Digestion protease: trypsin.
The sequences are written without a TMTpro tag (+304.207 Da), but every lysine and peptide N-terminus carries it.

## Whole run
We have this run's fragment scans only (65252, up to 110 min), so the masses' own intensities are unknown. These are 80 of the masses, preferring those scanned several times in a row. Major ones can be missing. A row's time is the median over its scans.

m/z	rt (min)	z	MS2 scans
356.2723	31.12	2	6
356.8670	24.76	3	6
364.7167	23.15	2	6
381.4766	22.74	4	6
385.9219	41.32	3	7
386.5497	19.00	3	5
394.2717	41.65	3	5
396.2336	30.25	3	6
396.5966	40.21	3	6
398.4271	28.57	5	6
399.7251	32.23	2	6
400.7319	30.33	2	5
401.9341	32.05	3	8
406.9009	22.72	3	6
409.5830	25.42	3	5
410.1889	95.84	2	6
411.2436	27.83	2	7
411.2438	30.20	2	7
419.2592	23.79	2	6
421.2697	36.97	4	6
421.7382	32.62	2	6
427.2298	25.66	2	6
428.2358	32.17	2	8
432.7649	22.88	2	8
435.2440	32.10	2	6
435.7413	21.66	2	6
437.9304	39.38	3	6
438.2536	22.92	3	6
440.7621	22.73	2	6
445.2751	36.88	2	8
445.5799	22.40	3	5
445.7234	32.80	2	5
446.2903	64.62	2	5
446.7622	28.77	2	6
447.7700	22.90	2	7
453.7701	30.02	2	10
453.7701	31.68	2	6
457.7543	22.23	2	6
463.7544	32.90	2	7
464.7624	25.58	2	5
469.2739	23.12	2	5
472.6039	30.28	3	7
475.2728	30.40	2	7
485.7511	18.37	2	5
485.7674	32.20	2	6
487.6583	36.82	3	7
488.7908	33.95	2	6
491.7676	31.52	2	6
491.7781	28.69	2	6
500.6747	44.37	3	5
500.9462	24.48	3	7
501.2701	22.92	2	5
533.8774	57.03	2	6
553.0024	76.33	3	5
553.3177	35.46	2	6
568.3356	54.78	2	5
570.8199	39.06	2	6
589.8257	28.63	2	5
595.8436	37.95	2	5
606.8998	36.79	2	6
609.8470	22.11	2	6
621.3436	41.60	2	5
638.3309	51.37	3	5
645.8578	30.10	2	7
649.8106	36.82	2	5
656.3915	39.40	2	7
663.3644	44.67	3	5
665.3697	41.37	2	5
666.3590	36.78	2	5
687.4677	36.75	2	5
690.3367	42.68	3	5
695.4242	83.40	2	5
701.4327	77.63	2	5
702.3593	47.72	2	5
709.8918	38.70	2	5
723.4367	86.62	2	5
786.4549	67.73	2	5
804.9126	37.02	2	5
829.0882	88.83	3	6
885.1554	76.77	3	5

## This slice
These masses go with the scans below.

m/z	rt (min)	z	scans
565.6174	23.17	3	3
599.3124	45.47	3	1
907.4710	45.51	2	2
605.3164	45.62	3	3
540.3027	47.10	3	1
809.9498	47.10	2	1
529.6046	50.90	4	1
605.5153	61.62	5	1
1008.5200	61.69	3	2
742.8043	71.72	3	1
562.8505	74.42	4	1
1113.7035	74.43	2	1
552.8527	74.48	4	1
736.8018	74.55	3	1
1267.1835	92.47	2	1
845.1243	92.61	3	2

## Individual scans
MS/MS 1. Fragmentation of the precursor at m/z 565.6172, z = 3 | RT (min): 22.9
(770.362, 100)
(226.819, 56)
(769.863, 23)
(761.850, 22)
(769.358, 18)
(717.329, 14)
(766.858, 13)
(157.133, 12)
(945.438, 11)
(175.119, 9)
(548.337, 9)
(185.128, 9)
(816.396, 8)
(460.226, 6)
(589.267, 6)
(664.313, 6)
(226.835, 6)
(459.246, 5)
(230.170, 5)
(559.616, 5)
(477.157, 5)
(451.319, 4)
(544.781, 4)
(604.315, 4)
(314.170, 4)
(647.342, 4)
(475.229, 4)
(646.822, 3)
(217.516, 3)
ID: GGGGGGNRGGGFGGGNR
How sure: strong
Peak annotations:
y1: 175.119
b8 2+: 459.246
y5: 460.226
b11 2+: 544.781
p-H2O 3+: 559.616
b13 2+: 646.822
b6: 647.342
y7: 664.313

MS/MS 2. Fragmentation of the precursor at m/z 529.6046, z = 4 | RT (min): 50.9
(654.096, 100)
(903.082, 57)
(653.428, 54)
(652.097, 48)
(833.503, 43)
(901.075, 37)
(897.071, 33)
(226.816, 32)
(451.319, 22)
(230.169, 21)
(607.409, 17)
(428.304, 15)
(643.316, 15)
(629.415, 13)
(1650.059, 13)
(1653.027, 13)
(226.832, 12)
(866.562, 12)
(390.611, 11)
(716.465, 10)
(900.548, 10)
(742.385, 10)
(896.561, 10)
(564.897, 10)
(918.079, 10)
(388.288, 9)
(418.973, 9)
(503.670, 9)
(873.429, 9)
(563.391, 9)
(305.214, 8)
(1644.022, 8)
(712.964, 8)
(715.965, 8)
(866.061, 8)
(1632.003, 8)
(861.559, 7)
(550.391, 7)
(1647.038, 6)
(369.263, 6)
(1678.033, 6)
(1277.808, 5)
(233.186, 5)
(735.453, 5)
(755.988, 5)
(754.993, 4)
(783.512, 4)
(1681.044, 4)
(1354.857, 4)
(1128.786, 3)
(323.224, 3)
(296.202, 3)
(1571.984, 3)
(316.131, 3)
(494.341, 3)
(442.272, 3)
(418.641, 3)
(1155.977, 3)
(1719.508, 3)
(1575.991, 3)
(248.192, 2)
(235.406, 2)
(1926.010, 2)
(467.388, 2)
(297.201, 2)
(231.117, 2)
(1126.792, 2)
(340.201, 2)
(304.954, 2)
ID: KKLPEGVK
How sure: very strong
Peak annotations:
cleaved tag: 305.214
b1 2+: 369.263
b2 3+: 390.611
b3 3+: 428.304
y1: 451.319
b5 3+: 503.670
y2: 550.391
y3: 607.409
b6 2+: 783.512
y5: 833.503

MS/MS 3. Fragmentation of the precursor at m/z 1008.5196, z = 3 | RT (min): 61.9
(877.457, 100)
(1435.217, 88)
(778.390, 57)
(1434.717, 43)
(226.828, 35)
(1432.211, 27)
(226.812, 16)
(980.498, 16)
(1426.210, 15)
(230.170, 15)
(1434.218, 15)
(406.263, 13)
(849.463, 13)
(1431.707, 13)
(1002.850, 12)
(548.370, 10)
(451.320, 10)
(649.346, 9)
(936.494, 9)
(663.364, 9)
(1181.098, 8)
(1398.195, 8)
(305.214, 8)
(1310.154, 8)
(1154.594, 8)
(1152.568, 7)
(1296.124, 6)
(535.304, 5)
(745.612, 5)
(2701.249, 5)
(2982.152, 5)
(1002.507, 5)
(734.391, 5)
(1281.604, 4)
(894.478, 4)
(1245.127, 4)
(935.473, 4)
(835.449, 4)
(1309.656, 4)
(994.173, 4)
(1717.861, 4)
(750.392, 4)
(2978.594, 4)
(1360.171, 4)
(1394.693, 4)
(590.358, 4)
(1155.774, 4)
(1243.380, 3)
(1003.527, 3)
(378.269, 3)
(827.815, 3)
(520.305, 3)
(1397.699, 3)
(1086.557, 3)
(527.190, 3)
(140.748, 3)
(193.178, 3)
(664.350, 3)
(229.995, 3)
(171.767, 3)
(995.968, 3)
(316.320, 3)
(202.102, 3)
ID: TEQATTTDELAFTRPYGEQEK
How sure: very strong
Peak annotations:
cleaved tag: 305.214
a1: 378.269
b1: 406.263
y1: 451.320
b2: 535.304
b3: 663.364
b4: 734.391
b5: 835.449
y5-NH3: 877.457
y5: 894.478
b14 2+: 935.473
b6: 936.494
p-H2O 3+: 1002.507
p-NH3 3+: 1002.850
y16-NH3 2+: 1086.557
b8: 1152.568
y7: 1154.594
y18 2+: 1181.098
y19 2+: 1245.127
b9: 1281.604
y20 2+: 1309.656
y20 2+ iso1: 1310.154
b10: 1394.693

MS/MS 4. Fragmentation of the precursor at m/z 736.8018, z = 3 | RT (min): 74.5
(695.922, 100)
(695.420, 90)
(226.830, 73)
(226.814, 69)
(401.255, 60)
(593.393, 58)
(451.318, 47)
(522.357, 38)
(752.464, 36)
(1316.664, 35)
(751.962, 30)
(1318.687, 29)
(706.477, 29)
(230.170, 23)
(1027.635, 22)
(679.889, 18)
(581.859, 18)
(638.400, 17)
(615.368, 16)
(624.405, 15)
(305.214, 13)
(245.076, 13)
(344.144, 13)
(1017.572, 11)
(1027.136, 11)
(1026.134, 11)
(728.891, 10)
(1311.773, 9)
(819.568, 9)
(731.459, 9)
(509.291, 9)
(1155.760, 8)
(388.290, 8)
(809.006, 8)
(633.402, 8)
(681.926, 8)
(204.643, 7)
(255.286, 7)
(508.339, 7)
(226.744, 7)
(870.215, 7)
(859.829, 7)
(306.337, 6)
ID: KLAD(-18.01)SGLNIIAAK
How sure: weak
Other contenders: KLADS(-18.01)GLNIIAAK, very weak
Peak annotations for the leading candidate:
cleaved tag: 305.214
y1: 451.318
y2: 522.357
b6 2+: 581.859
y3: 593.393
b7 2+: 638.400
b8 2+: 695.420
b8 2+ iso1: 695.922
y4: 706.477
b9 2+: 751.962
b9 2+ iso1: 752.464
y5: 819.568

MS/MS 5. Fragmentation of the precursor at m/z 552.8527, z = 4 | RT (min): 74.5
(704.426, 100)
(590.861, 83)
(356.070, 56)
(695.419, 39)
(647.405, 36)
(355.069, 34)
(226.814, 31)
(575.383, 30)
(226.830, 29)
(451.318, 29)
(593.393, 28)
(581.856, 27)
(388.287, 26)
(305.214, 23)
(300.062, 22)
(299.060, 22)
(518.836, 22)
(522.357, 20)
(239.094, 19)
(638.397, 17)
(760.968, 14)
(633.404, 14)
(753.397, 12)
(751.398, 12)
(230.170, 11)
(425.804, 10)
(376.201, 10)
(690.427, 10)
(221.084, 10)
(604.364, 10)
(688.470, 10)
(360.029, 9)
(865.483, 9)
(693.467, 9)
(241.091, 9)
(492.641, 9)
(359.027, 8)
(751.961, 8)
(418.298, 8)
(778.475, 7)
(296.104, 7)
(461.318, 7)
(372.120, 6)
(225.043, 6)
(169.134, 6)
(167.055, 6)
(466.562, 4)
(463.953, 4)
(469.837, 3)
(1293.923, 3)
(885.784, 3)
ID: no peptide assigned

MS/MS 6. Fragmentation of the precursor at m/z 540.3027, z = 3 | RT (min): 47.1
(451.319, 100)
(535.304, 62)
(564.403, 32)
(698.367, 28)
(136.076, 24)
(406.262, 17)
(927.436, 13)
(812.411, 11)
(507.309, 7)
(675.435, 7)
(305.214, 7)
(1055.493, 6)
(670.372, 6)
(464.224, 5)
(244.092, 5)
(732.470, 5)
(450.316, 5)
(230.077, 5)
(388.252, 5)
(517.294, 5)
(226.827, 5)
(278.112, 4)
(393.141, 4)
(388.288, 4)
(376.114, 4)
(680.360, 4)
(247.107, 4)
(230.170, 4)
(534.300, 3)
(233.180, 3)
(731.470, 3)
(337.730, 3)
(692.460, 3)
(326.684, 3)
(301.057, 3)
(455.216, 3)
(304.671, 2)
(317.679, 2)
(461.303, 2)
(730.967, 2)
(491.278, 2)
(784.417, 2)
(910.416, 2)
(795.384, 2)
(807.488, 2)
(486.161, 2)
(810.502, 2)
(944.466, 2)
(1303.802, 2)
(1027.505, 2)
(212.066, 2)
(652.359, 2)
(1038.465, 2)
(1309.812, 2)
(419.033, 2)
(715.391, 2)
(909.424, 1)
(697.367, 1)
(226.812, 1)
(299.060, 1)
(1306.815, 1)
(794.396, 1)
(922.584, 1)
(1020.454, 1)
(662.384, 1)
ID: TEYNDQIK
How sure: very strong
Peak annotations:
imm Y: 136.076
internal ND: 230.077
internal DQ: 244.092
internal YN: 278.112
cleaved tag: 305.214
internal YND: 393.141
b1: 406.262
y1: 451.319
a2: 507.309
b2-H2O: 517.294
p-H2O 3+: 534.300
b2: 535.304
y2: 564.403
a3: 670.372
y3-NH3: 675.435
b3-H2O: 680.360
y3: 692.460
b3: 698.367
a4: 784.417
b4-H2O: 794.396
b4-NH3: 795.384
y4: 807.488
b4: 812.411
b5-H2O: 909.424
b5-NH3: 910.416
b5: 927.436
a6: 1027.505
b6-NH3: 1038.465
b6: 1055.493

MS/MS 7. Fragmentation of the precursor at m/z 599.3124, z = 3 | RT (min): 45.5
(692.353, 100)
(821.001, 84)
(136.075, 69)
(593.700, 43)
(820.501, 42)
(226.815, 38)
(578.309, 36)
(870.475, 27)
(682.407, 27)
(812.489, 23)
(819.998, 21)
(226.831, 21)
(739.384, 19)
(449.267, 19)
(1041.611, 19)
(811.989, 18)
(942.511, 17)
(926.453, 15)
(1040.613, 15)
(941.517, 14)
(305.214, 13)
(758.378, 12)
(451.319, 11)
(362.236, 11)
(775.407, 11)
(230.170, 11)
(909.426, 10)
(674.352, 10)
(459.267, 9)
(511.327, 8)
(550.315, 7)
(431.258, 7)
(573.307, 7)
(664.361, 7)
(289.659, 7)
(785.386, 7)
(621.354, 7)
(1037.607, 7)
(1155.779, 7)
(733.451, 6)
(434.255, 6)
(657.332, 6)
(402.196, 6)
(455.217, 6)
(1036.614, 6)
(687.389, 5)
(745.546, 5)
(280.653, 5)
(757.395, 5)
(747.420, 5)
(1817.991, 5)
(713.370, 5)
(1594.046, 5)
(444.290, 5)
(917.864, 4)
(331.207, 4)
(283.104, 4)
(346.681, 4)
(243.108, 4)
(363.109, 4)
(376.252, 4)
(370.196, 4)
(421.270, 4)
ID: GSENYALT(-18.01)TNQGVR
How sure: moderate
Peak annotations:
imm Y: 136.075
internal NQ: 243.108
cleaved tag: 305.214
y3: 331.207
b1: 362.236
y7-H2O 2+: 370.196
a2: 421.270
b2-H2O: 431.258
b2: 449.267
y4: 459.267
a3: 550.315
y5: 573.307
b3: 578.309
y6-NH3: 657.332
a4: 664.361
y6: 674.352
b4: 692.353
y7-H2O: 739.384
y7: 757.395
y8: 870.475
b6-NH3: 909.426
b6: 926.453
y9: 941.517

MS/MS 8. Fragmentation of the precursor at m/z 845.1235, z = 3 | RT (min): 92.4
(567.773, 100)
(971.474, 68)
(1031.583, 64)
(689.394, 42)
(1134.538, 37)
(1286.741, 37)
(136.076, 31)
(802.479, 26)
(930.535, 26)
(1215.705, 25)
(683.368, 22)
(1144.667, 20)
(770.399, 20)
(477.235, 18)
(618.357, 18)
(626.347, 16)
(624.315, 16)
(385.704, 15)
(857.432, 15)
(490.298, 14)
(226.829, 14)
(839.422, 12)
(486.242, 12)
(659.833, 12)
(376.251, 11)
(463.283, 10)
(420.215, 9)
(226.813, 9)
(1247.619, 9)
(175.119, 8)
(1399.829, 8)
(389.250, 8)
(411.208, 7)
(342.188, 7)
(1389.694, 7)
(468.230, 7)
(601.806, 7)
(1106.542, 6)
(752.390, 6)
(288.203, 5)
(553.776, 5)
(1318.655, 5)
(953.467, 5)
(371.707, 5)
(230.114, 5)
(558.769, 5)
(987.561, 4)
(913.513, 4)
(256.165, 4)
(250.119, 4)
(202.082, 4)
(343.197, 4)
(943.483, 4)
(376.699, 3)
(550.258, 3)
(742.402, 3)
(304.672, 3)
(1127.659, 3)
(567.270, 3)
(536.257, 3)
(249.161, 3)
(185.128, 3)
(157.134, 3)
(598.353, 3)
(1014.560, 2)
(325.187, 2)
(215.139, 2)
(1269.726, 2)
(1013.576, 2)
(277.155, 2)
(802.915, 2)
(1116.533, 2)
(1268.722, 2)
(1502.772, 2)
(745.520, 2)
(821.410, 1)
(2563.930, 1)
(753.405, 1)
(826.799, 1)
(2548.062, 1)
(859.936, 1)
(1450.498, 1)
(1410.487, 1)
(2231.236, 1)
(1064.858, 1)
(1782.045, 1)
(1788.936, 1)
ID: ASYGSSNYIAAITQLAQTTLR
How sure: very strong
Peak annotations:
imm Y: 136.076
internal IA-CO: 157.134
y1: 175.119
internal IA: 185.128
internal SN: 202.082
internal IT: 215.139
internal TQ: 230.114
internal YI-CO: 249.161
internal IAA: 256.165
internal YI: 277.155
y2: 288.203
internal ITQ-H2O: 325.187
internal ITQ: 343.197
b1: 376.251
y3: 389.250
b2: 463.283
y4: 490.298
a3: 598.353
y5: 618.357
b3: 626.347
b4: 683.368
y6: 689.394
a5: 742.402
b5-H2O: 752.390
b5: 770.399
y7: 802.479
b6-H2O: 839.422
b6: 857.432
y8-NH3: 913.513
y8: 930.535
a7: 943.483
b7-H2O: 953.467
b7: 971.474
y9-H2O: 1013.576
y9-NH3: 1014.560
y9: 1031.583
a8: 1106.542
b8-H2O: 1116.533
b8: 1134.538
y10: 1144.667
y11: 1215.705
b9: 1247.619
y12-H2O: 1268.722
y12-NH3: 1269.726
y12: 1286.741
b10: 1318.655
b11: 1389.694
y13: 1399.829
b12: 1502.772

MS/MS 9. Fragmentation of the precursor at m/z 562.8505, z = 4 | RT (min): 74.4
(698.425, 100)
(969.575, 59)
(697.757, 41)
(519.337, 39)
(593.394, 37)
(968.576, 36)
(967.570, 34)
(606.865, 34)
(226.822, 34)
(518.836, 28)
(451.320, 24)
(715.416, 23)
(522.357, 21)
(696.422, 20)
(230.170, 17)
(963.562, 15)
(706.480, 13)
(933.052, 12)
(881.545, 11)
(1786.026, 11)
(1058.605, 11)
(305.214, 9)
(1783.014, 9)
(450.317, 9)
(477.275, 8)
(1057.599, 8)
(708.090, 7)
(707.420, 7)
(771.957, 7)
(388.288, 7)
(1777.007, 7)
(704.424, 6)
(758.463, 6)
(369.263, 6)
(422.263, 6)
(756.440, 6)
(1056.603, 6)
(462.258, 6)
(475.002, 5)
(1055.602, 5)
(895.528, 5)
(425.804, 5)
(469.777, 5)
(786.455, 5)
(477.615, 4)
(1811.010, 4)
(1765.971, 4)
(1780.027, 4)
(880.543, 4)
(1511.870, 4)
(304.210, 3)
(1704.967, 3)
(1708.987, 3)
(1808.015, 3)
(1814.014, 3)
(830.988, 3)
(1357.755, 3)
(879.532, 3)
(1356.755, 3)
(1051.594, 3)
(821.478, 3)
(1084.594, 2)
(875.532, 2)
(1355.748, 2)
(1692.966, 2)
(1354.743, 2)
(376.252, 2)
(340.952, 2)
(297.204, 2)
ID: none found

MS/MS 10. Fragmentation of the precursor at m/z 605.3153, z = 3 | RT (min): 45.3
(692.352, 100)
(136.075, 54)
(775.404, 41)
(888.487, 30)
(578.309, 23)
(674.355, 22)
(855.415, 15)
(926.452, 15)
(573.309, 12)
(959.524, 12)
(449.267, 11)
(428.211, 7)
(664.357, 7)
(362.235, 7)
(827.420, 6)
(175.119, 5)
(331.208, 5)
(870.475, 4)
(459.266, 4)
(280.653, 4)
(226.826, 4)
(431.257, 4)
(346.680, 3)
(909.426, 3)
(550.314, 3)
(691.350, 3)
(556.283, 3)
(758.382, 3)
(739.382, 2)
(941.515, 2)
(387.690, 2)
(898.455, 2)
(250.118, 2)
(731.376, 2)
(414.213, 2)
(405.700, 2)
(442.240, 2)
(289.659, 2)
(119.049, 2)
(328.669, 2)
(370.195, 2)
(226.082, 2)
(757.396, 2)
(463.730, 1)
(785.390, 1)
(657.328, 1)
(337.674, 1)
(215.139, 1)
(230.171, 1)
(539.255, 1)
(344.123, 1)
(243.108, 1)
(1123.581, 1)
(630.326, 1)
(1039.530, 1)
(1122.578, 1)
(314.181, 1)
ID: GSENYALTTNQGVR
How sure: very strong
Peak annotations:
imm Y: 136.075
y1: 175.119
internal LT: 215.139
internal NQ: 243.108
y3-NH3: 314.181
y3: 331.208
b1: 362.235
b2-H2O: 431.257
y4-NH3: 442.240
b2: 449.267
y4: 459.266
a3: 550.314
y5-NH3: 556.283
y5: 573.309
b3: 578.309
y6-NH3: 657.328
a4: 664.357
y6: 674.355
b4: 692.352
y7-H2O: 757.396
y7-NH3: 758.382
y7: 775.404
a5: 827.420
b5: 855.415
y8-H2O: 870.475
y8: 888.487
a6: 898.455
b6-NH3: 909.426
b6: 926.452
y9-H2O: 941.515
y9: 959.524
b7: 1039.530
y10: 1122.578
y10 iso1: 1123.581

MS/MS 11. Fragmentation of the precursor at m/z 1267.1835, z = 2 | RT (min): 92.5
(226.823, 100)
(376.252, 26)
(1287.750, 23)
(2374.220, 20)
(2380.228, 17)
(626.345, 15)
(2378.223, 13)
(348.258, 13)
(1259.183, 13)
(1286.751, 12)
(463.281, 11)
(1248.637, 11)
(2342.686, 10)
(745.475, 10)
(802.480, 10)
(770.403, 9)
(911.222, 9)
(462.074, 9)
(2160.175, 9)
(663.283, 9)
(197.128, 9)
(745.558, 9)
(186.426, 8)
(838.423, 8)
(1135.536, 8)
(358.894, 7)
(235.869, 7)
The same neutral mass as scan 8, in a different charge state and at about the same time. Shared peaks include that scan's b1, b2, b3, b5, y7 and y12.
ID: ASYGSSNYIAAITQLAQTTLR
How sure: strong
Peak annotations:
a1: 348.258
b1: 376.252
b2: 463.281
b3: 626.345
b5: 770.403
y7: 802.480
y12: 1286.751

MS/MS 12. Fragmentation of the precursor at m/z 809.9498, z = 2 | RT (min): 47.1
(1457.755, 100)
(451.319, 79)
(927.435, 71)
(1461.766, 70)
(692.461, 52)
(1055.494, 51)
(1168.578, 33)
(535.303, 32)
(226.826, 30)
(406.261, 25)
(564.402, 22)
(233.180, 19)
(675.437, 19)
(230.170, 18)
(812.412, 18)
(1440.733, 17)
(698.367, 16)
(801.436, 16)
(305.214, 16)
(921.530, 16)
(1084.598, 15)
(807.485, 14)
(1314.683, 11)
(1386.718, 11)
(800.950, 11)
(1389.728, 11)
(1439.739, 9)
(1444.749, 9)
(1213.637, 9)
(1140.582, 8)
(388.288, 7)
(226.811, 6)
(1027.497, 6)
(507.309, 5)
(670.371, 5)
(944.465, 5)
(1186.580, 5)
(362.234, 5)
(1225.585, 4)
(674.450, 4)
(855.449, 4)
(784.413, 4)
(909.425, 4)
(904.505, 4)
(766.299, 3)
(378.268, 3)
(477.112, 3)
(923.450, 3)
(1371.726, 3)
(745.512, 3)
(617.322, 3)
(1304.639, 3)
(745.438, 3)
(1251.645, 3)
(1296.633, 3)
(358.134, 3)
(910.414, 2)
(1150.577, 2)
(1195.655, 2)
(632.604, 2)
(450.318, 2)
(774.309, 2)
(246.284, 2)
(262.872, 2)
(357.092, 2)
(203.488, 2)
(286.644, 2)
Same neutral mass as scan 6, in a different charge state and at about the same time. The peaks in common include scan 6's b3, b4, b5, b6, y1, y2, y3 and y4.
ID: TEYNDQIK
How sure: very strong
Peak annotations:
cleaved tag: 305.214
internal NDQ: 358.134
a1: 378.268
b1: 406.261
y1: 451.319
a2: 507.309
b2: 535.303
y2: 564.402
a3: 670.371
y3-H2O: 674.450
y3-NH3: 675.437
y3: 692.461
b3: 698.367
a4: 784.413
p-H2O 2+: 800.950
p-NH3 2+: 801.436
y4: 807.485
b4: 812.412
y5-NH3: 904.505
b5-H2O: 909.425
b5-NH3: 910.414
y5: 921.530
b5: 927.435
a6: 1027.497
b6: 1055.494
y6: 1084.598
a7: 1140.582
b7-H2O: 1150.577
b7: 1168.578
y7: 1213.637

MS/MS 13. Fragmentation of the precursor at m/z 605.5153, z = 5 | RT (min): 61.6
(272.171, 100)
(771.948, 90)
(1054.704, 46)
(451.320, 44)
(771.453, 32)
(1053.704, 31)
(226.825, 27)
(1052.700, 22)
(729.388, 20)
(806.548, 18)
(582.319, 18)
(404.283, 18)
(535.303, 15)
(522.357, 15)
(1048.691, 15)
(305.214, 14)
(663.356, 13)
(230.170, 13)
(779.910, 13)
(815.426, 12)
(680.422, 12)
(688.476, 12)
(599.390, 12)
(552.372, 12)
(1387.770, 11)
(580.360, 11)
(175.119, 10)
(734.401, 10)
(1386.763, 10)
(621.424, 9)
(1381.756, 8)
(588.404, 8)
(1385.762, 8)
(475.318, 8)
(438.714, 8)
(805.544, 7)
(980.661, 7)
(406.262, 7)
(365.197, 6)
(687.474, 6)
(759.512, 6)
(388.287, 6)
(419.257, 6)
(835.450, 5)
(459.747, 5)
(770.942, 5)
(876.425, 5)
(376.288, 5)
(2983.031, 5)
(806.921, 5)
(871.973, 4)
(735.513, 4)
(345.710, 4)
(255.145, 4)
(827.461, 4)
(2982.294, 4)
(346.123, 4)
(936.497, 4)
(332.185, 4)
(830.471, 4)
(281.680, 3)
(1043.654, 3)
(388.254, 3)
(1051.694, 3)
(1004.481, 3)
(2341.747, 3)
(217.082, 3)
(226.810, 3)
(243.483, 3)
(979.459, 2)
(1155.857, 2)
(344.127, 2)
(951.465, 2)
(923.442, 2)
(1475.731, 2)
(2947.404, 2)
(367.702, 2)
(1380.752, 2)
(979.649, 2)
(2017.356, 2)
The same neutral mass as scan 3, in a different charge state and at about the same time. The peaks in common include that scan's b1, b2, b3, b4, b5, b6 and y1.
ID: TEQATTTDELAFTRPYGEQEK
How sure: very strong
Peak annotations:
y2-H2O 2+: 281.680
cleaved tag: 305.214
y3-H2O 2+: 345.710
b1: 406.262
y1: 451.320
b2: 535.303
y2: 580.360
b3: 663.356
b4: 734.401
y10 2+: 779.910
y11-NH3 2+: 806.921
y11 2+: 815.426
b5: 835.450
y12 2+: 871.973
b6: 936.497

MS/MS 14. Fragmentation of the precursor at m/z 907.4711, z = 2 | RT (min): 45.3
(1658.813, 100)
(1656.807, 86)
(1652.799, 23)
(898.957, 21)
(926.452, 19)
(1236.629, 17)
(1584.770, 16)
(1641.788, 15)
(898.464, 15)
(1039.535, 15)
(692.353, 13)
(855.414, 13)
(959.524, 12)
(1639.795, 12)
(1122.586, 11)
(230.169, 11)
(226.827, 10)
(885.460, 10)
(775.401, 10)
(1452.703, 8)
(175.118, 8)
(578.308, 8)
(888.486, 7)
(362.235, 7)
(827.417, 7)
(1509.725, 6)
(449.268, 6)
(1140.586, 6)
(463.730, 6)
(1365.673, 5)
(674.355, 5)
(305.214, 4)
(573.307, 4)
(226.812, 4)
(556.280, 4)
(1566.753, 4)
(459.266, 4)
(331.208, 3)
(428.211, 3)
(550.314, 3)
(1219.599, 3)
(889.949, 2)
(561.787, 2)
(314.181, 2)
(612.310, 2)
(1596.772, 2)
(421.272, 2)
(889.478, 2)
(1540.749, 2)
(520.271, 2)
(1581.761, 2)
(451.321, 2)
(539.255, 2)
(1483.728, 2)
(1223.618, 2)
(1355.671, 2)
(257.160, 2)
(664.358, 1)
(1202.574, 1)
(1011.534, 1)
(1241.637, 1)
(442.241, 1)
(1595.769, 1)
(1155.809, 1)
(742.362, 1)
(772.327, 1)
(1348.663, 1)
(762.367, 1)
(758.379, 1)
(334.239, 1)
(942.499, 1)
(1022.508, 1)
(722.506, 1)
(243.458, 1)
The same neutral mass as scan 10, at another charge and at about the same time. Shared peaks include that scan's y3, y4, y5, y6, y7, y8, y9 and y10.
ID: GSENYALTTNQGVR
How sure: very strong
Peak annotations:
y1: 175.118
y2-NH3: 257.160
cleaved tag: 305.214
y3-NH3: 314.181
y3: 331.208
a1: 334.239
b1: 362.235
a2: 421.272
y4-NH3: 442.241
b2: 449.268
y4: 459.266
a3: 550.314
y5-NH3: 556.280
y5: 573.307
b3: 578.308
a4: 664.358
y6: 674.355
b4: 692.353
y7-NH3: 758.379
y7: 775.401
a5: 827.417
b5: 855.414
y8: 888.486
p-H2O 2+: 898.464
p-NH3 2+: 898.957
b6: 926.452
y9-NH3: 942.499
y9: 959.524
a7: 1011.534
b7-NH3: 1022.508
b7: 1039.535
y10: 1122.586
b8: 1140.586
y11-NH3: 1219.599
b9-H2O: 1223.618
y11: 1236.629
b9: 1241.637
b10: 1355.671
y12: 1365.673
y13: 1452.703
b11: 1483.728
b12: 1540.749

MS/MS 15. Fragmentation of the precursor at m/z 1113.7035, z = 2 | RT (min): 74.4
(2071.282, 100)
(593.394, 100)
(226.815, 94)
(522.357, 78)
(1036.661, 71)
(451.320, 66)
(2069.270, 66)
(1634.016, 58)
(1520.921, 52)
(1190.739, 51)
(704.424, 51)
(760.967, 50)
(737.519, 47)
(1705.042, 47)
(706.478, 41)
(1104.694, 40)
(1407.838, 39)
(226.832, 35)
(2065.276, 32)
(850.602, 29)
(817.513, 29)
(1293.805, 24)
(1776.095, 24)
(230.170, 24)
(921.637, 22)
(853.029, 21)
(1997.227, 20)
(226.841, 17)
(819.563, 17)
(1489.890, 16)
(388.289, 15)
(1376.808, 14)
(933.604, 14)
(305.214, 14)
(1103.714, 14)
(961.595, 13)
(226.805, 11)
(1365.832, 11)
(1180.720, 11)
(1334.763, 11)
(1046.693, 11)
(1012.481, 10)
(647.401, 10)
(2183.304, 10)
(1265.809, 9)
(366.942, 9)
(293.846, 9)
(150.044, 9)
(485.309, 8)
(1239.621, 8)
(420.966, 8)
ID: KLADSGLNIIAAK
How sure: very strong
Peak annotations:
cleaved tag: 305.214
y1: 451.320
y2: 522.357
y3: 593.394
b7 2+: 647.401
b8 2+: 704.424
y4: 706.478
b1: 737.519
b9 2+: 760.967
b10 2+: 817.513
y5: 819.563
b2: 850.602
b11 2+: 853.029
b3: 921.637
y6: 933.604
b4: 1036.661
y7: 1046.693
y8: 1103.714
p-H2O 2+: 1104.694
b6: 1180.720
y9: 1190.739
a7: 1265.809
b7: 1293.805
y11: 1376.808
b8: 1407.838
y12: 1489.890
b9: 1520.921
b10: 1634.016
b11: 1705.042
b12: 1776.095

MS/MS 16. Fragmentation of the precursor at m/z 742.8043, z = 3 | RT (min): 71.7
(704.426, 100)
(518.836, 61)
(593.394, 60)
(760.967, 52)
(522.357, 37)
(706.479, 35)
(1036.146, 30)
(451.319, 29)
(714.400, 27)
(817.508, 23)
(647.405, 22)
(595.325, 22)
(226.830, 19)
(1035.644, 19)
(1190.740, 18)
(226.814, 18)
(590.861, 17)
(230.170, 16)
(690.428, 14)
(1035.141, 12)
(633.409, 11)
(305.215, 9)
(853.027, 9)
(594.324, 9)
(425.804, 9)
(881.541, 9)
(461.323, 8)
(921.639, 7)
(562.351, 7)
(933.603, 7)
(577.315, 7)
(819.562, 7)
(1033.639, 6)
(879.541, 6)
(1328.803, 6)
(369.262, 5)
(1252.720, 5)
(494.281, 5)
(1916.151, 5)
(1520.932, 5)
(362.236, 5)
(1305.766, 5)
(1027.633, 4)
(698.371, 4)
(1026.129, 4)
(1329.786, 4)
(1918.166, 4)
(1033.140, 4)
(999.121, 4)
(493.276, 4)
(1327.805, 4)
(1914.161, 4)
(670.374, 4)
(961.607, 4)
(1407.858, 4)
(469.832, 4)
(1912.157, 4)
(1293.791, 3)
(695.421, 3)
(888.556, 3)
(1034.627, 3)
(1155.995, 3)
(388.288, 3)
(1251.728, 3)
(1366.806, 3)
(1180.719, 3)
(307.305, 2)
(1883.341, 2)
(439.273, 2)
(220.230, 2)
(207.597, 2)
The same neutral mass as scan 15, in a different charge state, but 3 min earlier. Shared peaks include that scan's b11 2+, y1, y2, y3, y4, y5, y6 and y9.
ID: KLADSGLNIIAAK
How sure: very strong
Peak annotations:
cleaved tag: 305.215
b1 2+: 369.262
b2 2+: 425.804
y1: 451.319
b3 2+: 461.323
b4 2+: 518.836
y2: 522.357
b5 2+: 562.351
b6 2+: 590.861
y3: 593.394
b7 2+: 647.405
b8-H2O 2+: 695.421
b8 2+: 704.426
y4: 706.479
b9 2+: 760.967
b10 2+: 817.508
y5: 819.562
b11 2+: 853.027
b12-H2O 2+: 879.541
b12 2+: 888.556
b3: 921.639
y6: 933.603
b6: 1180.719
y9: 1190.740
b7: 1293.791
y10: 1305.766
b9: 1520.932

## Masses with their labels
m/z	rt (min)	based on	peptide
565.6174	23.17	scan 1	GGGGGGNRGGGFGGGNR
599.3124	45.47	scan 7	GSENYALT(-18.01)TNQGVR (uncertain)
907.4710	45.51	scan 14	GSENYALTTNQGVR
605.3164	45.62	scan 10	GSENYALTTNQGVR
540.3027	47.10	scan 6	TEYNDQIK
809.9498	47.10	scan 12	TEYNDQIK
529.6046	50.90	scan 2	KKLPEGVK
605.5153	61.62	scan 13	TEQATTTDELAFTRPYGEQEK
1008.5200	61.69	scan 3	TEQATTTDELAFTRPYGEQEK
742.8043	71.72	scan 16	KLADSGLNIIAAK
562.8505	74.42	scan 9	unassigned
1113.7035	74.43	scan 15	KLADSGLNIIAAK
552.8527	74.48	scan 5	unassigned
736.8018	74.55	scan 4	KLAD(-18.01)SGLNIIAAK (site uncertain)
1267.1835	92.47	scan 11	ASYGSSNYIAAITQLAQTTLR
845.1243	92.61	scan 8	ASYGSSNYIAAITQLAQTTLR